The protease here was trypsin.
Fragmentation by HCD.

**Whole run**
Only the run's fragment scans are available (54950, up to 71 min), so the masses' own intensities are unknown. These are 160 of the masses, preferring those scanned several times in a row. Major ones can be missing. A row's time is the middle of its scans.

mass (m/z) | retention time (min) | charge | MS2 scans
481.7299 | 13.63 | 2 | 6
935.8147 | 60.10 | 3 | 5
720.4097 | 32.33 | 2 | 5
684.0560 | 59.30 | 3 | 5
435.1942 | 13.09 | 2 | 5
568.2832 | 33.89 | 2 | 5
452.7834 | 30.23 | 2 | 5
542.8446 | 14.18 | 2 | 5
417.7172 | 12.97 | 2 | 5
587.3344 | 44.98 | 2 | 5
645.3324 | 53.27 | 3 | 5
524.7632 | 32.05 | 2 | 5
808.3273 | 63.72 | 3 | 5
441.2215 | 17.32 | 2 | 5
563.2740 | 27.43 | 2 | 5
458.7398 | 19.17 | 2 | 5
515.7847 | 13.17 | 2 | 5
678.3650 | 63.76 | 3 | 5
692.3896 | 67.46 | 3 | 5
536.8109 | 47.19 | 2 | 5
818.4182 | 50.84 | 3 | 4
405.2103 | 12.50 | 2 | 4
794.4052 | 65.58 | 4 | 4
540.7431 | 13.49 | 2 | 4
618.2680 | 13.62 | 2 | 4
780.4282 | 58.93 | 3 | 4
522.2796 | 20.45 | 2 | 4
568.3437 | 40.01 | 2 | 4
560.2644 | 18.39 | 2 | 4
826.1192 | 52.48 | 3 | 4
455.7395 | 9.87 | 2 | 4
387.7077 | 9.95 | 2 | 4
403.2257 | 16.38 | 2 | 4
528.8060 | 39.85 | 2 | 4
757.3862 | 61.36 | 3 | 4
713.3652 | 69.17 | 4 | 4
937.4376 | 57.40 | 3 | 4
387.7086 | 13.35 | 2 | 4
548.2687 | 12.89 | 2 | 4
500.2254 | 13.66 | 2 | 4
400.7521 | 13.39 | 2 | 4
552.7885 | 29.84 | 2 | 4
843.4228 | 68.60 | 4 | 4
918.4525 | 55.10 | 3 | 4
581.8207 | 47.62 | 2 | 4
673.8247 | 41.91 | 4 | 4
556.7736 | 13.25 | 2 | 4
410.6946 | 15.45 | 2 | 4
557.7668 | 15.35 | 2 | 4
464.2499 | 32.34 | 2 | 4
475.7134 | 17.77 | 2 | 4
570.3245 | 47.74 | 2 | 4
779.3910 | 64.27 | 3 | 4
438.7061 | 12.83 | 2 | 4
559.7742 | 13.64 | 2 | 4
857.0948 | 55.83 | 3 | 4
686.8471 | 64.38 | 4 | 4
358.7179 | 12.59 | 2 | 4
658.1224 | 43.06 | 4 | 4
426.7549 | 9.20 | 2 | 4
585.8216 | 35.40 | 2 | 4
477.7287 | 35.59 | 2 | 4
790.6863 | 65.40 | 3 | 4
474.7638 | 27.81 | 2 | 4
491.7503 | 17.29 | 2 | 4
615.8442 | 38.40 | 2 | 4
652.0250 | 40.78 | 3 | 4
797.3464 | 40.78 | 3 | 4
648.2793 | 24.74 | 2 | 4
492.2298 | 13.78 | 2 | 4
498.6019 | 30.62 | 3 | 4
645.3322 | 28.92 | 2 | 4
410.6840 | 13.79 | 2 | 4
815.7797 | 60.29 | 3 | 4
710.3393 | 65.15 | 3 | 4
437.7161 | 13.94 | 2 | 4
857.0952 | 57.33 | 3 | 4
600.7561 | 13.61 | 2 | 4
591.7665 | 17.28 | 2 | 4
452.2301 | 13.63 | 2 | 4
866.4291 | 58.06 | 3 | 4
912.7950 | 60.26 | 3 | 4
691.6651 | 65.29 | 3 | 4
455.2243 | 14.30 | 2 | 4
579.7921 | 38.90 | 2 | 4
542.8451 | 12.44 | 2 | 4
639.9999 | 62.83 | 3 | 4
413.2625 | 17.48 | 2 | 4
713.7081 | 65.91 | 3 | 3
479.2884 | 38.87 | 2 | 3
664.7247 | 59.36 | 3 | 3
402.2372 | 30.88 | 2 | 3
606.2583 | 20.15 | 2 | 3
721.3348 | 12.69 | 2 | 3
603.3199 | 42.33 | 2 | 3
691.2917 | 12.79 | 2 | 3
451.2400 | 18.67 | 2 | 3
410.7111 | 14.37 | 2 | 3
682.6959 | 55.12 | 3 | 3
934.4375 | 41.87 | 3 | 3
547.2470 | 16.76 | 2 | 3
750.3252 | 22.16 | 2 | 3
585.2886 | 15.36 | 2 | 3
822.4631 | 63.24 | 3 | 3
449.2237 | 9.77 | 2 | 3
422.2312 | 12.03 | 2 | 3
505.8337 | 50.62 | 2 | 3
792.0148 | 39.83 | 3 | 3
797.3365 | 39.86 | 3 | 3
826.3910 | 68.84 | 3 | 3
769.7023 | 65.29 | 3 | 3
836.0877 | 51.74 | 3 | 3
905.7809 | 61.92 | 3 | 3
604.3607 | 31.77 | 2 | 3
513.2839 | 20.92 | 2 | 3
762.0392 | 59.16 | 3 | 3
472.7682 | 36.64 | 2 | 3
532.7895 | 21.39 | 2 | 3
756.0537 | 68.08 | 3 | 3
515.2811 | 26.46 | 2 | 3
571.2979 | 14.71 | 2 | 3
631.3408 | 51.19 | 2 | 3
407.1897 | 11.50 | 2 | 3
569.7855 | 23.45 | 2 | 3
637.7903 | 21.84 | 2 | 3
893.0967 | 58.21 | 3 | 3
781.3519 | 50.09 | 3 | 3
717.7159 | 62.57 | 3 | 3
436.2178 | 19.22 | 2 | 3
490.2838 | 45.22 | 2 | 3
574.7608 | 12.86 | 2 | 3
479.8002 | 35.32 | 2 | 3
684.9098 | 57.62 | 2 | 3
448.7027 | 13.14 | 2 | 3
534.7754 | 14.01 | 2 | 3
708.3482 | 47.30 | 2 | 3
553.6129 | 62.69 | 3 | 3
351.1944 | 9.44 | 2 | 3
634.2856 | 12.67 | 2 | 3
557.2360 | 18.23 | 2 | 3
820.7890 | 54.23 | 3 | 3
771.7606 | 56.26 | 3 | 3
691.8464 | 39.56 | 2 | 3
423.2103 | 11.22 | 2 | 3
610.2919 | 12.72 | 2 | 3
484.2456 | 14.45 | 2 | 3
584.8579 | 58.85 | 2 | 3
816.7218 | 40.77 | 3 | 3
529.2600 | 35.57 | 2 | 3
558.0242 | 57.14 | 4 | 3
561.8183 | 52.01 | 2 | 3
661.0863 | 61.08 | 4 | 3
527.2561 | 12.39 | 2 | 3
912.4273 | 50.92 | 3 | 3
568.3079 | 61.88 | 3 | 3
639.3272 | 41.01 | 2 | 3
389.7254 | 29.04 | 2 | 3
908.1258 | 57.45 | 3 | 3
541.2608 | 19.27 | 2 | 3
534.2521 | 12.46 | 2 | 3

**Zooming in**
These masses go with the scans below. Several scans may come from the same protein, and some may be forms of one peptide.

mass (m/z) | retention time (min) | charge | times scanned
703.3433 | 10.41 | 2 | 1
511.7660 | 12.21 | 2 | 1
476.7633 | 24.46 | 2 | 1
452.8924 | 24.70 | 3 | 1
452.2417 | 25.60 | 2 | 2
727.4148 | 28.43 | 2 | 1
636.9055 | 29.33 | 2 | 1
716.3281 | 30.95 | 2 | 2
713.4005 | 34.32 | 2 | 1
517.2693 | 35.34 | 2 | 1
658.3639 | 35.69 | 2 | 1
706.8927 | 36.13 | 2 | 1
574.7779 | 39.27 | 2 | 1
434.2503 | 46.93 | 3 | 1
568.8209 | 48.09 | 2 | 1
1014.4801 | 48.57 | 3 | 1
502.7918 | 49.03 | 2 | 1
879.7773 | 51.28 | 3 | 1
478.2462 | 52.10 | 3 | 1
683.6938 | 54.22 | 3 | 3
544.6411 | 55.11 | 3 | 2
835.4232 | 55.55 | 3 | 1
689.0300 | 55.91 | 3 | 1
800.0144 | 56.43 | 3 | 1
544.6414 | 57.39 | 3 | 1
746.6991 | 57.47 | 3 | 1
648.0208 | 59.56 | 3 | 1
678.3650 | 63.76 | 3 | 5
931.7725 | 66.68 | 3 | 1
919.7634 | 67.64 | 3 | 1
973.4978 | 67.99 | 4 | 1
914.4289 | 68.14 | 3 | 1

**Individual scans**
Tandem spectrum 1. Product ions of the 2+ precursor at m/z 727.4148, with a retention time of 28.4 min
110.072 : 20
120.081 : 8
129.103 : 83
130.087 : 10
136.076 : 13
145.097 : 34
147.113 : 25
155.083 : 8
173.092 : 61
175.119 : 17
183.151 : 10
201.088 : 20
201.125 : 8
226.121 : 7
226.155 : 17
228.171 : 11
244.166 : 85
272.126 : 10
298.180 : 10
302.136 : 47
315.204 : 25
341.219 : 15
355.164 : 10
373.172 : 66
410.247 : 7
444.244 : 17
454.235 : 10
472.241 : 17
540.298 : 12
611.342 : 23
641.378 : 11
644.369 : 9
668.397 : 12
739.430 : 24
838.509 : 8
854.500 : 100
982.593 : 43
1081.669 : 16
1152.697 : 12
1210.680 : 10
Annotated peaks:
m/z 129.10: y1-H2O
m/z 130.09: y1-NH3
m/z 145.10: a2
m/z 147.11: y1
m/z 155.08: b2-H2O
m/z 173.09: b2
m/z 201.09: int(AE)
m/z 201.13: int(IS)
m/z 226.16: y2-H2O
m/z 228.17: int(VK)
m/z 244.17: y2
m/z 272.13: int(AEA)
m/z 298.18: y3-NH3
m/z 302.14: b3
m/z 315.20: y3
m/z 355.16: b4-H2O
m/z 373.17: b4
m/z 444.24: y4
m/z 454.24: b5-H2O
m/z 472.24: b5
m/z 540.30: y5-NH3
m/z 611.34: int(PISLEA)
m/z 641.38: y12(2+)
m/z 644.37: y6
m/z 739.43: y7-H2O
m/z 854.50: y8
m/z 982.59: y9
m/z 1081.67: y10
m/z 1152.70: y11
m/z 1210.68: b12
Proposed peptide: TAEAVKPISLEAPK (confident)

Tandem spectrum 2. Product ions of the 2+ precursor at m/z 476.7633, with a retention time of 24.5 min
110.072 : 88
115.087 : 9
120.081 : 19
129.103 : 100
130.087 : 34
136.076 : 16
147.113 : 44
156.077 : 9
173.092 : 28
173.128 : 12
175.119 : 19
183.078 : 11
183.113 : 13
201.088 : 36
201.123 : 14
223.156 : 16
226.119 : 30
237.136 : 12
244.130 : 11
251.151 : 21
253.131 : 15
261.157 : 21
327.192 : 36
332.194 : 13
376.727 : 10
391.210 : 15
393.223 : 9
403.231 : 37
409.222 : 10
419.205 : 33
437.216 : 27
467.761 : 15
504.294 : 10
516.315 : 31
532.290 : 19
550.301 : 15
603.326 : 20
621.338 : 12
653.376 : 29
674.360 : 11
Annotated peaks:
m/z 110.07: immonium H
m/z 129.10: y1-H2O
m/z 130.09: y1-NH3
m/z 147.11: y1
m/z 173.09: a2
m/z 183.08: b2-H2O
m/z 201.09: b2
m/z 223.16: int(HI-CO)
m/z 237.14: int(VH)
m/z 244.13: y2-NH3
m/z 251.15: int(HI)
m/z 261.16: y2
m/z 327.19: y6(2+)
m/z 332.19: y3
m/z 376.73: y7(2+)
m/z 393.22: int(HIAA)
m/z 403.23: y4
m/z 409.22: a4
m/z 419.21: b4-H2O
m/z 437.22: b4
m/z 467.76: precursor-H2O(2+)
m/z 516.32: y5
m/z 532.29: b5-H2O
m/z 550.30: b5
m/z 603.33: b6-H2O
m/z 621.34: b6
m/z 653.38: y6
m/z 674.36: b7-H2O
Proposed peptide: EAVHIAANK (confident)

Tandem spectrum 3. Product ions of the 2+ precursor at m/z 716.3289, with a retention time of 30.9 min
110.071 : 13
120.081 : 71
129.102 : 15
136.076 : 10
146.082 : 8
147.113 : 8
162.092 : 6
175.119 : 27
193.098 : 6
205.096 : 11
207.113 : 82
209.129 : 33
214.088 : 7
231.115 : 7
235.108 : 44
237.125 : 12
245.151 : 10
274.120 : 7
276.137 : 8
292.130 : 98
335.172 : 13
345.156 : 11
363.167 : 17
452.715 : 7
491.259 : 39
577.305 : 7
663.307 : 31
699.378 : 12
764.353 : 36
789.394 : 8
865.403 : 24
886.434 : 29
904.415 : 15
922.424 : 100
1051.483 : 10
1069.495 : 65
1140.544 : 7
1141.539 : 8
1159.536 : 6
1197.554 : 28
Annotated peaks:
m/z 120.08: immonium F
m/z 175.12: y1
m/z 205.10: int(FG)
m/z 207.11: a2
m/z 235.11: b2
m/z 274.12: b3-H2O
m/z 276.14: int(FGA)
m/z 292.13: b3
m/z 335.17: a4
m/z 345.16: b4-H2O
m/z 363.17: b4
m/z 452.72: y9-H2O(2+)
m/z 491.26: y4
m/z 663.31: y6
m/z 764.35: y7
m/z 865.40: y8
m/z 904.42: y9-H2O
m/z 922.42: y9
m/z 1051.48: y10-H2O
m/z 1069.50: y10
m/z 1197.55: y12
Proposed peptide: SFGAFGTTGDTNTR (confident)

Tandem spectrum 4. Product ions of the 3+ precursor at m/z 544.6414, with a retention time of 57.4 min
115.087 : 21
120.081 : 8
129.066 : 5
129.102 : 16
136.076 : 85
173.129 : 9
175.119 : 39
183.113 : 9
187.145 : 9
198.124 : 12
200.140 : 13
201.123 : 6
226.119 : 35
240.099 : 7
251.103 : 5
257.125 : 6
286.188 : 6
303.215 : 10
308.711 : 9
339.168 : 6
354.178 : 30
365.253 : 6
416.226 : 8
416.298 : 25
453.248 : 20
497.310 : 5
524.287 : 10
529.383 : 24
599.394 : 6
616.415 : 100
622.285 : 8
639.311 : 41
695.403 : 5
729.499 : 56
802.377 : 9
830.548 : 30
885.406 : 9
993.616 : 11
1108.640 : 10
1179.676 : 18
Annotated peaks:
m/z 136.08: immonium Y
m/z 173.13: int(LS-CO)
m/z 175.12: y1
m/z 183.11: int(LS-H2O)
m/z 198.12: a2
m/z 200.14: y3-NH3(2+)
m/z 201.12: int(LS)
m/z 226.12: b2
m/z 257.13: int(QQ)
m/z 286.19: y2-NH3
m/z 303.22: y2
m/z 308.71: y5(2+)
m/z 354.18: b3
m/z 365.25: y6(2+)
m/z 416.30: y3
m/z 453.25: b4
m/z 497.31: y8(2+)
m/z 524.29: b5
m/z 529.38: y4
m/z 599.39: y5-NH3
m/z 616.42: y5
m/z 622.29: b6-NH3
m/z 639.31: b6
m/z 729.50: y6
m/z 802.38: b7
m/z 830.55: y7
m/z 885.41: b8-H2O
m/z 993.62: y8
m/z 1108.64: y9
m/z 1179.68: y10
Proposed peptide: PQQVADYTLSLLKR (confident)

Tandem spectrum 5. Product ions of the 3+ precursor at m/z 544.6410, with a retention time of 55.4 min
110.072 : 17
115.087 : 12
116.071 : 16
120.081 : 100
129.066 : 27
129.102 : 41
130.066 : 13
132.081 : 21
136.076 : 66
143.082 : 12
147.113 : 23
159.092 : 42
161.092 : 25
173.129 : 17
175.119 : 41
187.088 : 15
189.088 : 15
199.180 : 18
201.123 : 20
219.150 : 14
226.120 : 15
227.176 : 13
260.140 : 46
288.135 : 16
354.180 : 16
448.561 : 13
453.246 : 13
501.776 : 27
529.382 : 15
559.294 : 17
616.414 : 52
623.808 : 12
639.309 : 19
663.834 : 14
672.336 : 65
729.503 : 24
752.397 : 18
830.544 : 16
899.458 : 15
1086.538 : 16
Same precursor as scan 4, but 2 min earlier. Recurring here: scan 4's b3, b4, b6, y1, y4, y5, y6 and y7.
Annotated peaks:
m/z 136.08: immonium Y
m/z 175.12: y1
m/z 226.12: b2
m/z 354.18: b3
m/z 453.25: b4
m/z 529.38: y4
m/z 616.41: y5
m/z 639.31: b6
m/z 729.50: y6
m/z 830.54: y7
Proposed peptide: PQQVADYTLSLLKR (confident)

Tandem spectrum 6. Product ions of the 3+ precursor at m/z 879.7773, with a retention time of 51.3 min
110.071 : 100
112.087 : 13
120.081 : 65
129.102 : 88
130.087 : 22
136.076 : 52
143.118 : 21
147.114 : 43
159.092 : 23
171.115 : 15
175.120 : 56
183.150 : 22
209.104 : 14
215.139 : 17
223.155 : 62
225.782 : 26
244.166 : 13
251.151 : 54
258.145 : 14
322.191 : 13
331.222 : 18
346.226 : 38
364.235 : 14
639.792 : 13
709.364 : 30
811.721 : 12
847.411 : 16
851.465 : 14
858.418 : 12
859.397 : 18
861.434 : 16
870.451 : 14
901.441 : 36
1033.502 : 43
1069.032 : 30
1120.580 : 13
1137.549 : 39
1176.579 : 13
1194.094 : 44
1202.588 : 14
Annotated peaks:
m/z 110.07: immonium H
m/z 112.09: immonium R-NH3
m/z 120.08: immonium F
m/z 136.08: immonium Y
m/z 143.12: int(GL-CO)
m/z 159.09: immonium W
m/z 171.12: int(GL)
m/z 175.12: y1
m/z 209.10: int(HA)
m/z 223.16: a2
m/z 251.15: b2
m/z 331.22: y2
m/z 346.23: b3-H2O
m/z 364.24: b3
m/z 709.36: y11(2+)
m/z 901.44: y15(2+)
m/z 1033.50: y17(2+)
m/z 1069.03: y18(2+)
m/z 1137.55: y19(2+)
m/z 1194.09: y20(2+)
m/z 1202.59: b11-H2O
Proposed peptide: HILHAYTPGTEPFEIWEGLDRR (fairly confident)

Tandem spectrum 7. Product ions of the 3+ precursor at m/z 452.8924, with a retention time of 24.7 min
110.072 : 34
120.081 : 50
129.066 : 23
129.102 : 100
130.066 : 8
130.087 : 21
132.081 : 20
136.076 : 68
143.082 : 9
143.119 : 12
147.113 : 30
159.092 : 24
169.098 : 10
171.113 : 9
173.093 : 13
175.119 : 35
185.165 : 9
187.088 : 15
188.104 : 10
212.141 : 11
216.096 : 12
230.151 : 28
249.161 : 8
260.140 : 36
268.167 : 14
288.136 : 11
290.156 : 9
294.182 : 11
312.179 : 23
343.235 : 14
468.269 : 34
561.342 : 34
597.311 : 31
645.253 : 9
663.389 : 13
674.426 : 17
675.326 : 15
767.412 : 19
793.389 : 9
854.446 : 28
Annotated peaks:
m/z 110.07: immonium H
m/z 159.09: immonium W
m/z 175.12: y1
m/z 260.14: a2
m/z 288.14: b2
m/z 290.16: y5-H2O(2+)
m/z 312.18: y2
m/z 468.27: y4
m/z 597.31: y5
m/z 767.41: y7
m/z 854.45: y8
Proposed peptide: TWNTSGIEGVHR (confident)

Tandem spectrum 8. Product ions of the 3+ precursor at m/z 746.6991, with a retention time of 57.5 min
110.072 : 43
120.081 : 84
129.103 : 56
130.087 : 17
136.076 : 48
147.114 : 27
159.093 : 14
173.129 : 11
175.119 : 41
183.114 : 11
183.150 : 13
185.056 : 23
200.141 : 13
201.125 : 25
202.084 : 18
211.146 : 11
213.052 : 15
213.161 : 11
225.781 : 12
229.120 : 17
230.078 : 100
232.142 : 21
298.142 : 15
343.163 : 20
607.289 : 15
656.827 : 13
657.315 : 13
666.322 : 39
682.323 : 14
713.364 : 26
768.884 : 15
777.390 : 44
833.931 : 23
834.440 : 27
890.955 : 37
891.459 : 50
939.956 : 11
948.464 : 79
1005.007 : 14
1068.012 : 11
Annotated peaks:
m/z 120.08: immonium F
m/z 175.12: y1
m/z 201.13: int(ID-CO)
m/z 202.08: a2
m/z 213.05: b2-NH3
m/z 213.16: int(IV)
m/z 229.12: int(ID)
m/z 230.08: b2
m/z 232.14: y2
m/z 343.16: b3
m/z 607.29: y10(2+)
m/z 656.83: y11(2+)
m/z 666.32: y6
m/z 713.36: y12(2+)
m/z 768.88: y13-NH3(2+)
m/z 777.39: y13(2+)
m/z 833.93: y14(2+)
m/z 834.44: y14(2+)+i
m/z 890.96: y15(2+)
m/z 891.46: y15(2+)+i
m/z 939.96: y16-NH3(2+)
m/z 948.46: y16(2+)
m/z 1005.01: y17(2+)
Proposed peptide: DNIDNIQIVFREDFGTEGR (confident)

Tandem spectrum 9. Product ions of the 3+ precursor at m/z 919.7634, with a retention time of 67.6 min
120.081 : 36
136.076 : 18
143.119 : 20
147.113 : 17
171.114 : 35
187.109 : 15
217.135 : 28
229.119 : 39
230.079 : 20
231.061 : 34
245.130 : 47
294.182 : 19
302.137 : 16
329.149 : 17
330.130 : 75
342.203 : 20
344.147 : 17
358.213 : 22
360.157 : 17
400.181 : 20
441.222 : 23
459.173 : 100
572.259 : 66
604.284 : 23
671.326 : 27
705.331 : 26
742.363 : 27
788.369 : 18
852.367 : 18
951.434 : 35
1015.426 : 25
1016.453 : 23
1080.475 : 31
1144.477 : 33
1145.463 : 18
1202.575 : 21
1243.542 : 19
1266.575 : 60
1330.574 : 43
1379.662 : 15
Annotated peaks:
m/z 120.08: immonium F
m/z 136.08: immonium Y
m/z 143.12: int(VA-CO)
m/z 147.11: y1
m/z 171.11: int(VA)
m/z 187.11: int(SV)
m/z 217.14: int(PF-CO)
m/z 229.12: int(VE)
m/z 230.08: int(ND)
m/z 231.06: b2
m/z 245.13: int(PF)
m/z 294.18: y2
m/z 302.14: a3
m/z 329.15: int(VND)
m/z 330.13: b3
m/z 342.20: int(VEL)
m/z 344.15: int(DVE)
m/z 358.21: int(PFI)
m/z 360.16: int(DPF)
m/z 400.18: int(AVND)
m/z 441.22: y3
m/z 459.17: b4
m/z 572.26: b5
m/z 604.28: y4
m/z 671.33: b6
m/z 705.33: y5
m/z 742.36: b7
m/z 788.37: y6-CH4SO
m/z 852.37: y6
m/z 951.43: y7-CH4SO
m/z 1015.43: y7
m/z 1080.48: y8-CH4SO
m/z 1144.48: y8
m/z 1243.54: y9
m/z 1266.58: y10-CH4SO
m/z 1330.57: y10
m/z 1379.66: y11-CH4SO
Proposed peptide: DDVELVAVNDPFISVEYM[Oxidation]TYM[Oxidation]FK (confident)

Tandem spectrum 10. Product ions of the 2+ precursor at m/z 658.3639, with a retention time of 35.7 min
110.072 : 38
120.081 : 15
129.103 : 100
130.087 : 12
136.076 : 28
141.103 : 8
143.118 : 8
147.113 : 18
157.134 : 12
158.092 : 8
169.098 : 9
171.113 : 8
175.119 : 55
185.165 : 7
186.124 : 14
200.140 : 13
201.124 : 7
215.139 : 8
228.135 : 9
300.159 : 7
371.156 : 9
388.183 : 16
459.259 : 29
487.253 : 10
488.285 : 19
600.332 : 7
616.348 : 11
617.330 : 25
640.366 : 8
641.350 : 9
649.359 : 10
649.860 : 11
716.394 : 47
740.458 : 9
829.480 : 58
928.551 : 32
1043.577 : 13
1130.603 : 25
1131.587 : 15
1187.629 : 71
Annotated peaks:
m/z 158.09: y1-NH3
m/z 169.10: b2-NH3
m/z 175.12: y1
m/z 186.12: b2
m/z 300.16: int(VEA)
m/z 371.16: b4-NH3
m/z 388.18: b4
m/z 459.26: a5
m/z 487.25: b5
m/z 488.29: y4
m/z 600.33: b6
m/z 617.33: y5
m/z 649.36: precursor-H2O(2+)
m/z 649.86: precursor-NH3(2+)
m/z 716.39: y6
m/z 829.48: y7
m/z 928.55: y8
m/z 1043.58: y9
m/z 1130.60: y10
m/z 1187.63: y11
Proposed peptide: KGSDVLVEALER (confident)

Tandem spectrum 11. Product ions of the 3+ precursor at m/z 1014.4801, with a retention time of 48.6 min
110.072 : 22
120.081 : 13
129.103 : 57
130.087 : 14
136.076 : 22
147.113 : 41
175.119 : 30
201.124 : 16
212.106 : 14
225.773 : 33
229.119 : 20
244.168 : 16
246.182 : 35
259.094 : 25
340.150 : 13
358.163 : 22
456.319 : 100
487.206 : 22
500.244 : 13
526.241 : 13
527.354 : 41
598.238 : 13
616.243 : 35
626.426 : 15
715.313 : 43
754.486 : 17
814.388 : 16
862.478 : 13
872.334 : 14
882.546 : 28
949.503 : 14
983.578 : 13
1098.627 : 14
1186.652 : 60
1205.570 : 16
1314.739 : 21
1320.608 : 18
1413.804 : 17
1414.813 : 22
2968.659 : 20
Annotated peaks:
m/z 129.10: y1-H2O
m/z 130.09: y1-NH3
m/z 147.11: y1
m/z 201.12: a2
m/z 212.11: int(NP)
m/z 229.12: b2
m/z 246.18: y2
m/z 259.09: int(EE)
m/z 340.15: b3-H2O
m/z 358.16: b3
m/z 456.32: y4
m/z 487.21: b4
m/z 527.35: y5
m/z 598.24: b5-H2O
m/z 616.24: b5
m/z 626.43: y6
m/z 715.31: b6
m/z 754.49: y7
m/z 814.39: b7
m/z 882.55: y9
m/z 1098.63: y11
Proposed peptide: EVEEEVVEENPSAAADDEDTGAQVAPIVK via the M+1 peak (fairly confident)

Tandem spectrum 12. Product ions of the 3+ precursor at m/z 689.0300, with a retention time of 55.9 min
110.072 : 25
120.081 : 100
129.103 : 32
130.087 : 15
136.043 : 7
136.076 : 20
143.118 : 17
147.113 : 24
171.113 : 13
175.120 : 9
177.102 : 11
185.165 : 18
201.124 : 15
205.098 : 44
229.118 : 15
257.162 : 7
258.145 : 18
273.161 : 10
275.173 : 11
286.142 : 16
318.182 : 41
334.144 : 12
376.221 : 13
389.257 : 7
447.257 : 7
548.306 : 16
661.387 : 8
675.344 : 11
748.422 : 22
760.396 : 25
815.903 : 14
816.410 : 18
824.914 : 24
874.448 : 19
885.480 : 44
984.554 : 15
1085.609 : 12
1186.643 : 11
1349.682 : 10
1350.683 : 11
Annotated peaks:
m/z 110.07: immonium H
m/z 120.08: immonium F
m/z 129.10: y1-H2O
m/z 130.09: y1-NH3
m/z 143.12: int(GI-CO)
m/z 147.11: y1
m/z 171.11: int(GI)
m/z 177.10: a2
m/z 201.12: int(TV)
m/z 205.10: b2
m/z 229.12: int(VE)
m/z 257.16: y2-H2O
m/z 258.15: y2-NH3
m/z 275.17: y2
m/z 286.14: int(VEG)
m/z 318.18: b3
m/z 334.14: int(GLM[Dioxidation])
m/z 376.22: y3
m/z 447.26: y4
m/z 548.31: y5
m/z 661.39: y6
m/z 675.34: y12(2+)
m/z 748.42: y7
m/z 760.40: y14(2+)
m/z 815.90: y15-H2O(2+)
m/z 816.41: y15-NH3(2+)
m/z 824.91: y15(2+)
m/z 874.45: y16(2+)
m/z 885.48: y8
m/z 984.55: y9
m/z 1085.61: y10
m/z 1186.64: y11
m/z 1349.68: y12
m/z 1350.68: y12+i
Proposed peptide: FGIVEGLM[Dioxidation]TTVHSLTATQK (tentative) / FGIVEGLM[Dioxidation]TTVHSITATQK (tentative)
These differ only by I and L, which have the same mass.

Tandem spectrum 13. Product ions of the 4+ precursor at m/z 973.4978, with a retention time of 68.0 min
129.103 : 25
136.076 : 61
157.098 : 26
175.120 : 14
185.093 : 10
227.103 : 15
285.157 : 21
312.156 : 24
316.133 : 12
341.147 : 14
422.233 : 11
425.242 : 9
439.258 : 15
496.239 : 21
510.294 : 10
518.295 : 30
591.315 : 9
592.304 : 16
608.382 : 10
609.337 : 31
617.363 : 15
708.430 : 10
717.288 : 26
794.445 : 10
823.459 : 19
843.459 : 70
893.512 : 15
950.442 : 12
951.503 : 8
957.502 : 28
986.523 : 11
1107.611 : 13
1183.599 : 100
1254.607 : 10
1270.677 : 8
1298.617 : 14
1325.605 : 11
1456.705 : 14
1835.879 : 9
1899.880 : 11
Annotated peaks: no assignments
Proposed peptide: unknown

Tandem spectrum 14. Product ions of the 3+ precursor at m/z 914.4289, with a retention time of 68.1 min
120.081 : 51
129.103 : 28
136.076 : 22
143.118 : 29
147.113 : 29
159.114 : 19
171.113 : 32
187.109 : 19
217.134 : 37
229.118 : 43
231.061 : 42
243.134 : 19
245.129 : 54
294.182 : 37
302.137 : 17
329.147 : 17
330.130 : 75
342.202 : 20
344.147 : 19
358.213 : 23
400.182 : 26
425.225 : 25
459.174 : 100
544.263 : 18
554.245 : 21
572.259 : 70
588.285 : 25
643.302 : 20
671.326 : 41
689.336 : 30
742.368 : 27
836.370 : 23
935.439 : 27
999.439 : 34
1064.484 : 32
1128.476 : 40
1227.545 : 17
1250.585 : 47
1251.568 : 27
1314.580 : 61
Relative to scan 9, the neutral mass is about 16.00 Da lighter. Shared peaks include scan 9's b2, b3, b4, b5, b6, b7, y1 and y2. Shifted by that mass: that scan's y3 to 425.23, y4 to 588.29, y5 to 689.34, y6 to 836.37, y7 to 999.44.
Annotated peaks:
m/z 120.08: immonium F
m/z 129.10: y1-H2O
m/z 136.08: immonium Y
m/z 143.12: int(VA-CO)
m/z 147.11: y1
m/z 159.11: int(SV-CO)
m/z 171.11: int(VA)
m/z 187.11: int(SV)
m/z 217.13: int(PF-CO)
m/z 229.12: int(VE)
m/z 231.06: b2
m/z 243.13: int(EL)
m/z 245.13: int(PF)
m/z 294.18: y2
m/z 302.14: a3
m/z 329.15: int(VND)
m/z 330.13: b3
m/z 342.20: int(VEL)
m/z 344.15: int(DVE)
m/z 358.21: int(PFI)
m/z 400.18: int(AVND)
m/z 425.23: y3
m/z 459.17: b4
m/z 544.26: a5
m/z 554.25: b5-H2O
m/z 572.26: b5
m/z 588.29: y4
m/z 671.33: b6
m/z 689.34: y5
m/z 742.37: b7
m/z 836.37: y6
m/z 935.44: y7-CH4SO
m/z 999.44: y7
m/z 1064.48: y8-CH4SO
m/z 1128.48: y8
m/z 1227.55: y9
m/z 1250.59: y10-CH4SO
m/z 1314.58: y10
Proposed peptide: DDVELVAVNDPFISVEYM[Oxidation]TYMFK (confident)

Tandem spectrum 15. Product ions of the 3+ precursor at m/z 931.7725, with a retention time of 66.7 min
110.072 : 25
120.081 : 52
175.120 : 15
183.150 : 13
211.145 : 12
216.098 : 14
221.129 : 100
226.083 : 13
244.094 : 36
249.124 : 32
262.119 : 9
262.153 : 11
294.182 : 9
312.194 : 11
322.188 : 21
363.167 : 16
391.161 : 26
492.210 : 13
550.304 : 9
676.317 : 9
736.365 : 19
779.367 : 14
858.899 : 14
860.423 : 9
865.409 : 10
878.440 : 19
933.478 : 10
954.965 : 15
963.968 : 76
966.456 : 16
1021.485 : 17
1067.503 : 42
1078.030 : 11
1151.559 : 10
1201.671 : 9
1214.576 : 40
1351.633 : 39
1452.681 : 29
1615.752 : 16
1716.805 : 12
Annotated peaks:
m/z 110.07: immonium H
m/z 120.08: immonium F
m/z 175.12: y1
m/z 183.15: int(PL-CO)
m/z 211.15: int(PL)
m/z 216.10: int(NE-CO)
m/z 221.13: a2
m/z 226.08: int(NE-H2O)
m/z 244.09: int(NE)
m/z 249.12: b2
m/z 262.12: int(FN)
m/z 294.18: int(PLT-H2O)
m/z 312.19: int(PLT)
m/z 322.19: y2
m/z 363.17: b3
m/z 391.16: int(FNE)
m/z 492.21: b4
m/z 550.30: y4
m/z 676.32: y11(2+)
m/z 736.37: y6
m/z 858.90: y14(2+)
m/z 865.41: y7
m/z 954.97: y16-H2O(2+)
m/z 963.97: y16(2+)
m/z 966.46: y8
m/z 1021.49: y17(2+)
m/z 1067.50: y9
m/z 1078.03: y18(2+)
m/z 1151.56: y19(2+)
m/z 1214.58: y10
m/z 1351.63: y11
m/z 1452.68: y12
m/z 1615.75: y13
m/z 1716.81: y14
Proposed peptide: TFNEFLDPLTYTHFTTEGEVEFR (confident)

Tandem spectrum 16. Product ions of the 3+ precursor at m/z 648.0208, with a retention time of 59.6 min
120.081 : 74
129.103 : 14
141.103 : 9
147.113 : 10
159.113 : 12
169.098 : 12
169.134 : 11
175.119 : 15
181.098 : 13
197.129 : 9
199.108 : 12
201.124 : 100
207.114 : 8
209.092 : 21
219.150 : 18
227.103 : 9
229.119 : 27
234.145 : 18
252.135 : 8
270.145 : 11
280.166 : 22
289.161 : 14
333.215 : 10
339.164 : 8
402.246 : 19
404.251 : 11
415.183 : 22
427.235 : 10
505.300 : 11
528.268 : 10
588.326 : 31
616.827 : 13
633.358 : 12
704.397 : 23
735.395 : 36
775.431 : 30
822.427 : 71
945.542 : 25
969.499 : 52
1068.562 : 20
Annotated peaks:
m/z 129.10: y1-H2O
m/z 147.11: y1
m/z 201.12: a2
m/z 229.12: b2
m/z 234.15: y2
m/z 252.14: int(PAT-H2O)
m/z 270.15: int(PAT)
m/z 333.22: y3
m/z 404.25: y4
m/z 415.18: b4
m/z 505.30: y5
m/z 528.27: b5
m/z 633.36: y6
m/z 704.40: y7
m/z 775.43: y8
m/z 945.54: y10
Proposed peptide: DIEGLPATSLGLAAQTAVSK (confident)
Looks chimeric with: EPVFSFWLNR [z=2] - y1 175.12, b2 227.10, y2 289.16, y3 402.25, y4 588.33, y5 735.40, y6 822.43, y7 969.50, y8 1068.56

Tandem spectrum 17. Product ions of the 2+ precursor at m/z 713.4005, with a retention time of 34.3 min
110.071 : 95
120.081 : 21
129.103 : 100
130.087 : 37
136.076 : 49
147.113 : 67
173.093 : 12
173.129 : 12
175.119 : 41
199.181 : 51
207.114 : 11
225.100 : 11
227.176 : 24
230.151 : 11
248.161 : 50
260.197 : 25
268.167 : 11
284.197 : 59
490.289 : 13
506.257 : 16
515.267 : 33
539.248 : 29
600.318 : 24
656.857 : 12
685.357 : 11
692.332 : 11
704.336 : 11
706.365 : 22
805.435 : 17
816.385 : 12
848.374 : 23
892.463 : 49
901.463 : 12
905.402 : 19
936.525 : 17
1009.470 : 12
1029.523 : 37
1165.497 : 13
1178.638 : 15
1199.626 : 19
Annotated peaks:
m/z 110.07: immonium H
m/z 129.10: y1-H2O
m/z 130.09: y1-NH3
m/z 147.11: y1
m/z 199.18: a2
m/z 225.10: int(HS)
m/z 227.18: b2
m/z 230.15: y2-H2O
m/z 248.16: y2
m/z 284.20: b3
m/z 490.29: y4
m/z 506.26: y9-H2O(2+)
m/z 515.27: y9(2+)
m/z 600.32: y11(2+)
m/z 656.86: y12(2+)
m/z 706.37: y6
m/z 805.44: y7
m/z 892.46: y8
m/z 936.53: b9
m/z 1029.52: y9
m/z 1178.64: b11
m/z 1199.63: y11
Proposed peptide: IIGIHSVSELETK (confident)

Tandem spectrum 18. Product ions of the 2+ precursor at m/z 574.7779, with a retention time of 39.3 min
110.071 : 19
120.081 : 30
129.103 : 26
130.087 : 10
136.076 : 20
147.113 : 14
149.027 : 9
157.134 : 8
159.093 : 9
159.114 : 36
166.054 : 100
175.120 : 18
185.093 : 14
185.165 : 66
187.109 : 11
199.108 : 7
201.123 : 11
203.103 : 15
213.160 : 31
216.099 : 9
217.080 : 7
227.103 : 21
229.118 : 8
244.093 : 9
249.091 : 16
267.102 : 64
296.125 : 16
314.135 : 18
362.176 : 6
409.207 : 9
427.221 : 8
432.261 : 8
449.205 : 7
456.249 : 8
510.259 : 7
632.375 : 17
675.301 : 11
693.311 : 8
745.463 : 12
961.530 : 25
Annotated peaks:
m/z 166.05: y1
m/z 185.17: a2
m/z 199.11: int(PE-CO)
m/z 201.12: int(SL)
m/z 203.10: y2-CH4SO
m/z 213.16: b2
m/z 216.10: int(EN-CO)
m/z 227.10: int(PE)
m/z 229.12: int(VE)
m/z 244.09: int(EN)
m/z 249.09: y2-H2O
m/z 267.10: y2
m/z 296.13: int(PES-H2O)
m/z 314.14: int(PES)
m/z 362.18: y3-H2O
m/z 427.22: int(PESL)
m/z 449.21: y4-H2O
m/z 456.25: b4
m/z 675.30: y6-H2O
m/z 693.31: y6
Proposed peptide: IVENPESLTM[Oxidation] (fairly confident)

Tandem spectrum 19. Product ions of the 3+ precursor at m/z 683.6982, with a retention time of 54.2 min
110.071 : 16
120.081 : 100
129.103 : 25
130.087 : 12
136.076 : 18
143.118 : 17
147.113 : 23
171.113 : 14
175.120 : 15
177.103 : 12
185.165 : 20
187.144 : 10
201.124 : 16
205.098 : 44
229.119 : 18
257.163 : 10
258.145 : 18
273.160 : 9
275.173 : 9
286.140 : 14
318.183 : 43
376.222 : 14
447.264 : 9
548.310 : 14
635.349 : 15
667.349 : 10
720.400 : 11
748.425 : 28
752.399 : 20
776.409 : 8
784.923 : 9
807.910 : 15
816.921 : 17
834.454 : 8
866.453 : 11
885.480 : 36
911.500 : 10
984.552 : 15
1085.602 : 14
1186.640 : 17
Annotated peaks:
m/z 110.07: immonium H
m/z 120.08: immonium F
m/z 129.10: y1-H2O
m/z 130.09: y1-NH3
m/z 143.12: int(GI-CO)
m/z 147.11: y1
m/z 171.11: int(GI)
m/z 177.10: a2
m/z 201.12: int(TV)
m/z 205.10: b2
m/z 229.12: int(VE)
m/z 257.16: y2-H2O
m/z 258.15: y2-NH3
m/z 275.17: y2
m/z 286.14: int(VEG)
m/z 318.18: b3
m/z 376.22: y3
m/z 447.26: y4
m/z 548.31: y5
m/z 635.35: y12-CH4SO(2+)
m/z 667.35: y12(2+)
m/z 720.40: y14-CH4SO(2+)
m/z 748.43: y7
m/z 752.40: y14(2+)
m/z 784.92: y15-CH4SO(2+)
m/z 807.91: y15-H2O(2+)
m/z 816.92: y15(2+)
m/z 834.45: y16-CH4SO(2+)
m/z 866.45: y16(2+)
m/z 885.48: y8
m/z 984.55: y9
m/z 1085.60: y10
m/z 1186.64: y11
Proposed peptide: FGIVEGLM[Oxidation]TTVHSLTATQK (tentative) / FGIVEGLM[Oxidation]TTVHSITATQK (tentative)
These differ only by I and L, which have the same mass.

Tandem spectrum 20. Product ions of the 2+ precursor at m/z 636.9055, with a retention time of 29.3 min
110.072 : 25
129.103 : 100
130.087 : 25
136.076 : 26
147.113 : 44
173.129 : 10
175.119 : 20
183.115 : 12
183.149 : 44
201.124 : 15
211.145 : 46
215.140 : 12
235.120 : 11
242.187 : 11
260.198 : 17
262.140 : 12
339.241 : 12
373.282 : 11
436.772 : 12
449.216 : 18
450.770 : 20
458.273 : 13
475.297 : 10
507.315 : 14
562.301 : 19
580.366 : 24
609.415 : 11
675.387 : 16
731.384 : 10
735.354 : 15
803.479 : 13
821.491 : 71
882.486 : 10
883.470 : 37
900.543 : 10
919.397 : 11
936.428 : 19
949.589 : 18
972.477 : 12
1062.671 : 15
Annotated peaks:
m/z 110.07: immonium H
m/z 129.10: y1-H2O
m/z 130.09: y1-NH3
m/z 147.11: y1
m/z 183.15: a2
m/z 211.15: b2
m/z 242.19: y2-H2O
m/z 260.20: y2
m/z 339.24: int(PLK)
m/z 373.28: y3
m/z 449.22: int(PDHV)
m/z 450.77: b8(2+)
m/z 475.30: y8(2+)
m/z 507.32: b9(2+)
m/z 562.30: int(PDHVL)
m/z 580.37: y10(2+)
m/z 609.42: y5
m/z 675.39: int(PDHVLL)
m/z 803.48: y7-H2O
m/z 821.49: y7
m/z 900.54: b8
m/z 949.59: y8
m/z 1062.67: y9
Proposed peptide: LPLKPDHVLLK (confident)

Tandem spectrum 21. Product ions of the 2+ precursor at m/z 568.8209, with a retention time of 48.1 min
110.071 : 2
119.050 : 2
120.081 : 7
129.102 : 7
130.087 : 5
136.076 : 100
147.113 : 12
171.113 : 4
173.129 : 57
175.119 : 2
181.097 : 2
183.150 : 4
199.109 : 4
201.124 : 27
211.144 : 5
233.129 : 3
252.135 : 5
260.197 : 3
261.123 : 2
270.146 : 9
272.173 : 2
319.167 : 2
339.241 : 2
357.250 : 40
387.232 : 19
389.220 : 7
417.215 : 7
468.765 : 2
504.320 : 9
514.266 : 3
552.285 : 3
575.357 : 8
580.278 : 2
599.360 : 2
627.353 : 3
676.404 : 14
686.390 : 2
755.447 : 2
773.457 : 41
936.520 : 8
Annotated peaks:
m/z 120.08: immonium F
m/z 129.10: y1-H2O
m/z 130.09: y1-NH3
m/z 136.08: immonium Y
m/z 147.11: y1
m/z 171.11: int(PT-CO)
m/z 173.13: a2
m/z 181.10: int(PT-H2O)
m/z 183.15: int(PL-CO)
m/z 199.11: int(PT)
m/z 201.12: b2
m/z 211.14: int(PL)
m/z 233.13: int(YP-CO)
m/z 252.14: int(PTA-H2O)
m/z 260.20: y2
m/z 261.12: int(YP)
m/z 270.15: int(PTA)
m/z 339.24: y3-H2O
m/z 357.25: y3
m/z 387.23: y7(2+)
m/z 417.22: int(PTAF)
m/z 468.77: y8(2+)
m/z 504.32: y4
m/z 514.27: int(PTAFP)
m/z 575.36: y5
m/z 627.35: int(PTAFPL)
m/z 676.40: y6
m/z 755.45: y7-H2O
m/z 773.46: y7
m/z 936.52: y8
Proposed peptide: SLYPTAFPLK (confident)

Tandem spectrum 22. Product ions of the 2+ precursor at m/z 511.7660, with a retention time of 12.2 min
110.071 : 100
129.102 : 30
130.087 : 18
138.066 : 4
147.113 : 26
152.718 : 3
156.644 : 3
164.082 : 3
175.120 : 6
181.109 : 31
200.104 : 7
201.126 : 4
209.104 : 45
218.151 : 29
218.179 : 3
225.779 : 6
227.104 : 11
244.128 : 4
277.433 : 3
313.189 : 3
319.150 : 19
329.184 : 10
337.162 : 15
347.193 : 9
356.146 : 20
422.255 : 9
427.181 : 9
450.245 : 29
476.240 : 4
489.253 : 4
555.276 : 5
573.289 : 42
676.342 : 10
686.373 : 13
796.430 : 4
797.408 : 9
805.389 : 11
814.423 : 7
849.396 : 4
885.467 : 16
Annotated peaks:
m/z 110.07: immonium H
m/z 129.10: y1-H2O
m/z 130.09: y1-NH3
m/z 147.11: y1
m/z 181.11: a2
m/z 200.10: int(AQ)
m/z 201.13: y2-NH3
m/z 209.10: b2
m/z 218.15: y2
m/z 227.10: int(PE)
m/z 313.19: int(AQL)
m/z 319.15: b3-H2O
m/z 329.18: y3-H2O
m/z 337.16: b3
m/z 347.19: y3
m/z 356.15: int(PEE)
m/z 422.26: a4
m/z 427.18: int(PEEA)
m/z 450.25: b4
m/z 476.24: y4
m/z 555.28: y5-H2O
m/z 573.29: y5
m/z 676.34: b6
m/z 686.37: y6
m/z 797.41: y7-NH3
m/z 805.39: b7
m/z 885.47: y8
Proposed peptide: HAQLPEEAK (confident)

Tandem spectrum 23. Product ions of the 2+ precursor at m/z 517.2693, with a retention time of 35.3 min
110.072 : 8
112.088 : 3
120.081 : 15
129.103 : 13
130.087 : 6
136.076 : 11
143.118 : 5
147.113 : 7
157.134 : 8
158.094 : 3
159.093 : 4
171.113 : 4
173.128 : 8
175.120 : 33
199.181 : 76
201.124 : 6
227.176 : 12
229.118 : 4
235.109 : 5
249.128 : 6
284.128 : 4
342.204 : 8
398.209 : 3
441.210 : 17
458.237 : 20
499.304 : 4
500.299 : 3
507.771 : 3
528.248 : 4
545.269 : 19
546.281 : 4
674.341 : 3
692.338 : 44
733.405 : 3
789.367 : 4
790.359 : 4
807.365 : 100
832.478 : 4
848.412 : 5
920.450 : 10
Annotated peaks:
m/z 112.09: immonium R-NH3
m/z 120.08: immonium F
m/z 158.09: y1-NH3
m/z 175.12: y1
m/z 199.18: a2
m/z 201.12: int(ID-CO)
m/z 227.18: b2
m/z 229.12: int(ID)
m/z 235.11: int(FS)
m/z 342.20: b3
m/z 441.21: y4-NH3
m/z 458.24: y4
m/z 528.25: y5-NH3
m/z 545.27: y5
m/z 692.34: y6
m/z 807.37: y7
m/z 920.45: y8
Proposed peptide: LIDFSPGER (confident)

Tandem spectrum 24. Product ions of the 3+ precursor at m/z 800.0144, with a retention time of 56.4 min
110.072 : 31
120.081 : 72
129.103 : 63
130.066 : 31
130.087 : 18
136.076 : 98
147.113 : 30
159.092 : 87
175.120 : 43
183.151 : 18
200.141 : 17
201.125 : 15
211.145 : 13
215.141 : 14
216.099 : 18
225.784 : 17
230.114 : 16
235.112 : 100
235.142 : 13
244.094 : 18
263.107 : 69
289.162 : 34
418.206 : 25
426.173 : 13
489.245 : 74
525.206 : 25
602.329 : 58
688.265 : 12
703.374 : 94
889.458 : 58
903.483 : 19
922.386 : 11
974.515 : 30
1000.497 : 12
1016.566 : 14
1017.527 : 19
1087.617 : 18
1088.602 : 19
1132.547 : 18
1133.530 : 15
Annotated peaks:
m/z 136.08: immonium Y
m/z 159.09: immonium W
m/z 175.12: y1
m/z 215.14: int(TL)
m/z 216.10: int(ASG)
m/z 244.09: int(DQ)
m/z 289.16: y2
m/z 418.21: y3
m/z 489.25: y4
m/z 525.21: b4
m/z 602.33: y5
m/z 688.27: b5
m/z 703.37: y6
m/z 889.46: y7
m/z 922.39: b7
m/z 1000.50: y8-NH3
m/z 1017.53: y8
m/z 1132.55: y9
Proposed peptide: M[Oxidation]VYDYYASGAEDQWTLAENR (confident)

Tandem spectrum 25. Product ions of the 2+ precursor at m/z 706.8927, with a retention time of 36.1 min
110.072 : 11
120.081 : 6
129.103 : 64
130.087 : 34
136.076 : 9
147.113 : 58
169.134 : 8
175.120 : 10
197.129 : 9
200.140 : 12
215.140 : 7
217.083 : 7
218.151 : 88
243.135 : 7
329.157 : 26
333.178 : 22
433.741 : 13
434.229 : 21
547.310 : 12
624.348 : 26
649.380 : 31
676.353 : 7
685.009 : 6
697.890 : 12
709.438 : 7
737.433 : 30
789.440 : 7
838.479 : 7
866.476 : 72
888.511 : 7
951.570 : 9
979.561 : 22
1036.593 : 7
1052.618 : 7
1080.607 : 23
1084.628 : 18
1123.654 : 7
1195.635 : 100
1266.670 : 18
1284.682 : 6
Annotated peaks:
m/z 129.10: y1-H2O
m/z 130.09: y1-NH3
m/z 147.11: y1
m/z 169.13: int(PV-CO)
m/z 197.13: int(PV)
m/z 200.14: y2-H2O
m/z 215.14: int(LT)
m/z 217.08: int(TD)
m/z 218.15: y2
m/z 243.14: int(IE)
m/z 329.16: b3
m/z 333.18: y3
m/z 433.74: b8(2+)
m/z 434.23: y4
m/z 547.31: y5
m/z 624.35: b6
m/z 649.38: y12(2+)
m/z 676.35: y6
m/z 697.89: precursor-H2O(2+)
m/z 709.44: a7
m/z 737.43: b7
m/z 789.44: y7
m/z 838.48: a8
m/z 866.48: b8
m/z 888.51: y8
m/z 951.57: a9
m/z 979.56: b9
m/z 1052.62: a10
m/z 1080.61: b10
m/z 1084.63: y10
m/z 1195.64: b11
m/z 1266.67: b12
Proposed peptide: DGRPVVIELTDAK (confident)

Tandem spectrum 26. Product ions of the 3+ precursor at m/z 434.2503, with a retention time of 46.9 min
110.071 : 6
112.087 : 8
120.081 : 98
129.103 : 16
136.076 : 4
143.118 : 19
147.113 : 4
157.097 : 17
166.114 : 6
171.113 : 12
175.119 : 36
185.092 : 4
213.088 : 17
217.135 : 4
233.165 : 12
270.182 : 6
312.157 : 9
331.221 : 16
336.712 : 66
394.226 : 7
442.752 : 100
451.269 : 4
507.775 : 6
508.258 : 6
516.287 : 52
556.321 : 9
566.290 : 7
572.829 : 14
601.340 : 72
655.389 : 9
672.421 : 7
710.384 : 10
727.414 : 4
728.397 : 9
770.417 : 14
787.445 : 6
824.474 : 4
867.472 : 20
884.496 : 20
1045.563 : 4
Annotated peaks:
m/z 112.09: immonium R-NH3
m/z 120.08: immonium F
m/z 129.10: a2
m/z 143.12: int(GL-CO)
m/z 157.10: b2
m/z 166.11: y2(2+)
m/z 171.11: int(GL)
m/z 175.12: y1
m/z 185.09: int(PD-CO)
m/z 213.09: int(PD)
m/z 270.18: b3
m/z 312.16: int(PDV)
m/z 331.22: y2
m/z 336.71: y5(2+)
m/z 394.23: y6(2+)
m/z 442.75: y7(2+)
m/z 507.78: y8-NH3(2+)
m/z 516.29: y8(2+)
m/z 556.32: y4-NH3
m/z 572.83: y9(2+)
m/z 601.34: y10(2+)
m/z 655.39: y5-NH3
m/z 672.42: y5
m/z 710.38: b7-H2O
m/z 728.40: b7
m/z 770.42: y6-NH3
m/z 787.45: y6
m/z 867.47: y7-NH3
m/z 884.50: y7
Proposed peptide: VGLFPDVLERR (confident)

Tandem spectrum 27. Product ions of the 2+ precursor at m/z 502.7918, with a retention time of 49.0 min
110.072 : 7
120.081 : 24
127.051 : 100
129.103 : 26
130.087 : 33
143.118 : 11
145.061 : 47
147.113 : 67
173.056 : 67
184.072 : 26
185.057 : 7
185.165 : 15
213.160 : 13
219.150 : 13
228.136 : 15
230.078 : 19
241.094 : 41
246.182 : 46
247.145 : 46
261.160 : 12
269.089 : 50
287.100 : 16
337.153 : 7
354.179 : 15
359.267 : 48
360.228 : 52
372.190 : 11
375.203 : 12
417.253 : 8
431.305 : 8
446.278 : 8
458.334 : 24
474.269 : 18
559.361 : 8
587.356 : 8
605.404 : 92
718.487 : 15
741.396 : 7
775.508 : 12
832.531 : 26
Annotated peaks:
m/z 120.08: immonium F
m/z 129.10: y1-H2O
m/z 130.09: y1-NH3
m/z 145.06: a2
m/z 147.11: y1
m/z 173.06: b2
m/z 185.17: int(VL-CO)
m/z 213.16: int(VL)
m/z 219.15: int(FV-CO)
m/z 228.14: int(GGI)
m/z 230.08: b3
m/z 246.18: y2
m/z 247.15: int(FV)
m/z 261.16: int(IF)
m/z 269.09: b4-H2O
m/z 287.10: b4
m/z 359.27: y3
m/z 360.23: int(IFV)
m/z 375.20: int(GGIF)
m/z 417.25: int(GIFV)
m/z 458.33: y4
m/z 605.40: y5
m/z 718.49: y6
m/z 741.40: b8-H2O
m/z 775.51: y7
m/z 832.53: y8
Proposed peptide: GDGGIFVLVK (leaning) / GDGGLFVLVK (doubtful)
These differ only by I and L, which have the same mass.

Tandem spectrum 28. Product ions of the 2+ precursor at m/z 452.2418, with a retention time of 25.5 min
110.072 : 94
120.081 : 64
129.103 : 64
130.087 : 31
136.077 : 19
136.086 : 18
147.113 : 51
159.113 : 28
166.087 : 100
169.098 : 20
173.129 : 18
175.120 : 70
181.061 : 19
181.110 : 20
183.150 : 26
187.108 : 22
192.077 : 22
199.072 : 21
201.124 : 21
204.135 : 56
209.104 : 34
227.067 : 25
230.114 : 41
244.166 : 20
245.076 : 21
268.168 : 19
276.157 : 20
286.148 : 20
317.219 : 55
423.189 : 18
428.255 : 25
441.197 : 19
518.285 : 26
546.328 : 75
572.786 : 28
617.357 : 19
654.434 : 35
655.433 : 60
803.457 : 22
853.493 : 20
Annotated peaks:
m/z 129.10: y1-H2O
m/z 130.09: y1-NH3
m/z 147.11: y1
m/z 187.11: y2-NH3
m/z 204.14: y2
m/z 227.07: b2-H2O
m/z 245.08: b2
m/z 317.22: y3
m/z 428.26: y4-NH3
m/z 441.20: b4-H2O
m/z 546.33: y5
Proposed peptide: EDITQLGK (confident)

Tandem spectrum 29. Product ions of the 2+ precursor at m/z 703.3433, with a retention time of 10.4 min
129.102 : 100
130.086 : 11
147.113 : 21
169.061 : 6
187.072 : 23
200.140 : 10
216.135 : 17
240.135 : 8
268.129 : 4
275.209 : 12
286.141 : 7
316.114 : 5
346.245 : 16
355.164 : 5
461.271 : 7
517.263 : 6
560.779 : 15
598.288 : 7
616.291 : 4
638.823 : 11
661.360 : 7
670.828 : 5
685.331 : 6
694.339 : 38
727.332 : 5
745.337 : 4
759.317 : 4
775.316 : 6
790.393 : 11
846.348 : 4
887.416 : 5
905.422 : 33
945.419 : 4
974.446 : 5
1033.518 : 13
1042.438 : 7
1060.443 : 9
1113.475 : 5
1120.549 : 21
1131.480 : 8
Annotated peaks:
m/z 129.10: y1-H2O
m/z 130.09: y1-NH3
m/z 147.11: y1
m/z 169.06: b2-H2O
m/z 187.07: b2
m/z 200.14: int(AK)
m/z 216.14: int(SK)
m/z 268.13: b3-H2O
m/z 275.21: y2
m/z 286.14: b3
m/z 316.11: int(DEA)
m/z 346.25: y3
m/z 355.16: b4-H2O
m/z 461.27: y4
m/z 517.26: y9(2+)
m/z 560.78: y10(2+)
m/z 598.29: b6-H2O
m/z 616.29: b6
m/z 638.82: y12(2+)
m/z 694.34: precursor-H2O(2+)
m/z 727.33: b7-H2O
m/z 745.34: b7
m/z 790.39: y7
m/z 887.42: y8-H2O
m/z 905.42: y8
m/z 945.42: b9
m/z 1033.52: y9
m/z 1042.44: b10-H2O
m/z 1060.44: b10
m/z 1113.48: b11-H2O
m/z 1120.55: y10
m/z 1131.48: b11
Proposed peptide: EGVSKDEAEDAKK (confident)

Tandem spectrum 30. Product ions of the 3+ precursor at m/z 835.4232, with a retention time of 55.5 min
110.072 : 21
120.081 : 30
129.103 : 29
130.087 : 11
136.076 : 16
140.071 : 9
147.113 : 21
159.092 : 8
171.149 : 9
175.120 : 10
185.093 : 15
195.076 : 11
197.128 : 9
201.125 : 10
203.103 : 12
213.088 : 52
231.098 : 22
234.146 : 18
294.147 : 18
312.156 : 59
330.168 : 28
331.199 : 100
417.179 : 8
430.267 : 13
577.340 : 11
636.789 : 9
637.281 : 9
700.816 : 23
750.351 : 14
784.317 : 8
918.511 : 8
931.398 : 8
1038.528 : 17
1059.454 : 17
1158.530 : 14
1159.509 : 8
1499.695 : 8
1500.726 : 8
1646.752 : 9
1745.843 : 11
Annotated peaks:
m/z 110.07: immonium H
m/z 120.08: immonium F
m/z 129.10: y1-H2O
m/z 130.09: y1-NH3
m/z 147.11: y1
m/z 185.09: int(PS)
m/z 197.13: int(VP)
m/z 201.13: int(TV)
m/z 203.10: a2
m/z 213.09: b2-H2O
m/z 231.10: b2
m/z 234.15: y2
m/z 312.16: b3-H2O
m/z 330.17: b3
m/z 331.20: y3
m/z 417.18: int(PGFD)
m/z 430.27: y4
m/z 577.34: y5
m/z 918.51: y8
m/z 1038.53: y18(2+)
Proposed peptide: ETVVPGFDHTEFQVNQVFVPSK (fairly confident)

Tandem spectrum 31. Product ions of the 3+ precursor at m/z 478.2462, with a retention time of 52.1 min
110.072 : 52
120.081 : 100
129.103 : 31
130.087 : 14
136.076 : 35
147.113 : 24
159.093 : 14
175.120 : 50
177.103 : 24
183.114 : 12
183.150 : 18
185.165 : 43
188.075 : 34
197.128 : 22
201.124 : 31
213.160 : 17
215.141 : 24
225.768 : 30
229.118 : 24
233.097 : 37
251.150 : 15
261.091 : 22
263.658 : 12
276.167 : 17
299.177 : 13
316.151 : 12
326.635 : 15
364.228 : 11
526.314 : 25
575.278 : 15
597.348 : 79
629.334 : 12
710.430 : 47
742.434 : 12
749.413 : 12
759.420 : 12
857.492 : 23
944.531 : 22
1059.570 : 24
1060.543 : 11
Annotated peaks:
m/z 110.07: immonium H
m/z 120.08: immonium F
m/z 175.12: y1
m/z 197.13: int(IT-H2O)
m/z 201.12: int(LD-CO)
m/z 215.14: int(IT)
m/z 229.12: int(LD)
m/z 233.10: a2
m/z 251.15: int(HI)
m/z 261.09: b2
m/z 263.66: y4(2+)
m/z 276.17: y2
m/z 299.18: y5(2+)
m/z 316.15: int(LDS)
m/z 526.31: y4
m/z 597.35: y5
m/z 710.43: y6
m/z 857.49: y7
m/z 944.53: y8
m/z 1059.57: y9
Proposed peptide: MELDSFIAHITR (confident)

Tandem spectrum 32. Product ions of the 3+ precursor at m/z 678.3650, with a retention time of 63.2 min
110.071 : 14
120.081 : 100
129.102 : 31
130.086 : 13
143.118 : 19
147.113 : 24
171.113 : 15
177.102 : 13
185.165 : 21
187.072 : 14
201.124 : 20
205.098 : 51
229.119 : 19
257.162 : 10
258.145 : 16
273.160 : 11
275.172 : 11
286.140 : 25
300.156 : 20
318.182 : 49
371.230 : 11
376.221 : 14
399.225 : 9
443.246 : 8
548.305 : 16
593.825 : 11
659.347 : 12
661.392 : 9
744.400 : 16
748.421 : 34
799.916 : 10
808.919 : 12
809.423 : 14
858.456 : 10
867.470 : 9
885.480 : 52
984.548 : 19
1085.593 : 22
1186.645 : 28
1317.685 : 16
Annotated peaks:
m/z 110.07: immonium H
m/z 120.08: immonium F
m/z 129.10: y1-H2O
m/z 130.09: y1-NH3
m/z 143.12: int(GI-CO)
m/z 147.11: y1
m/z 171.11: int(GI)
m/z 177.10: a2
m/z 187.07: int(EG)
m/z 201.12: int(TV)
m/z 205.10: b2
m/z 229.12: int(VE)
m/z 257.16: y2-H2O
m/z 258.15: y2-NH3
m/z 275.17: y2
m/z 286.14: int(VEG)
m/z 300.16: int(EGL)
m/z 318.18: b3
m/z 376.22: y3
m/z 399.23: int(GIVE)
m/z 443.25: y8(2+)
m/z 548.31: y5
m/z 593.83: y11(2+)
m/z 659.35: y12(2+)
m/z 661.39: y6
m/z 744.40: y14(2+)
m/z 748.42: y7
m/z 799.92: y15-H2O(2+)
m/z 808.92: y15(2+)
m/z 809.42: y15(2+)+i
m/z 858.46: y16(2+)
m/z 867.47: y8-H2O
m/z 885.48: y8
m/z 984.55: y9
m/z 1085.59: y10
m/z 1186.65: y11
m/z 1317.69: y12
Proposed peptide: FGIVEGLMTTVHSLTATQK (tentative) / FGIVEGLMTTVHSITATQK (tentative)
These differ only by I and L, which have the same mass.

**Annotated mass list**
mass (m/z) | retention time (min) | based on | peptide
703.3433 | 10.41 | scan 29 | EGVSKDEAEDAKK
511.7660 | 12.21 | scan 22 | HAQLPEEAK
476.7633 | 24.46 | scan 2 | EAVHIAANK
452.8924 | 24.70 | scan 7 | TWNTSGIEGVHR
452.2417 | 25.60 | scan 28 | EDITQLGK
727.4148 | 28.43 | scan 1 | TAEAVKPISLEAPK
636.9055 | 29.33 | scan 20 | LPLKPDHVLLK
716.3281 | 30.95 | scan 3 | SFGAFGTTGDTNTR
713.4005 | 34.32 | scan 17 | IIGIHSVSELETK
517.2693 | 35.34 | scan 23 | LIDFSPGER
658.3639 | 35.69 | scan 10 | KGSDVLVEALER
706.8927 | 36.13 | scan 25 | DGRPVVIELTDAK
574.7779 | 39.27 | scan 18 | IVENPESLTM[Oxidation]
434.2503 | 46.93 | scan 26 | VGLFPDVLERR
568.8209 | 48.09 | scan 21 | SLYPTAFPLK
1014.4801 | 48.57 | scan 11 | EVEEEVVEENPSAAADDEDTGAQVAPIVK via the M+1 peak
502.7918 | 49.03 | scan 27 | GDGGIFVLVK (I or L uncertain)
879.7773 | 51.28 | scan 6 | HILHAYTPGTEPFEIWEGLDRR
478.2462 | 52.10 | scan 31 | MELDSFIAHITR
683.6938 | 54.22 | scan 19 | FGIVEGLM[Oxidation]TTVHSLTATQK (I or L uncertain)
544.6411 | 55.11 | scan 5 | PQQVADYTLSLLKR
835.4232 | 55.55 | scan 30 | ETVVPGFDHTEFQVNQVFVPSK
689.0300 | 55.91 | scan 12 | FGIVEGLM[Dioxidation]TTVHSLTATQK (I or L uncertain)
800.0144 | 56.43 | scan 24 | M[Oxidation]VYDYYASGAEDQWTLAENR
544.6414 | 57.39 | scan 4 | PQQVADYTLSLLKR
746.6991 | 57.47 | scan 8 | DNIDNIQIVFREDFGTEGR
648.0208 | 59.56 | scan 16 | DIEGLPATSLGLAAQTAVSK
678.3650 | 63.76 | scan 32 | FGIVEGLMTTVHSLTATQK (I or L uncertain)
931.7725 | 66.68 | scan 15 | TFNEFLDPLTYTHFTTEGEVEFR
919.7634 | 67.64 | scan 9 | DDVELVAVNDPFISVEYM[Oxidation]TYM[Oxidation]FK
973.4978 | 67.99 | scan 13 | unassigned
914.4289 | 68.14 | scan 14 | DDVELVAVNDPFISVEYM[Oxidation]TYMFK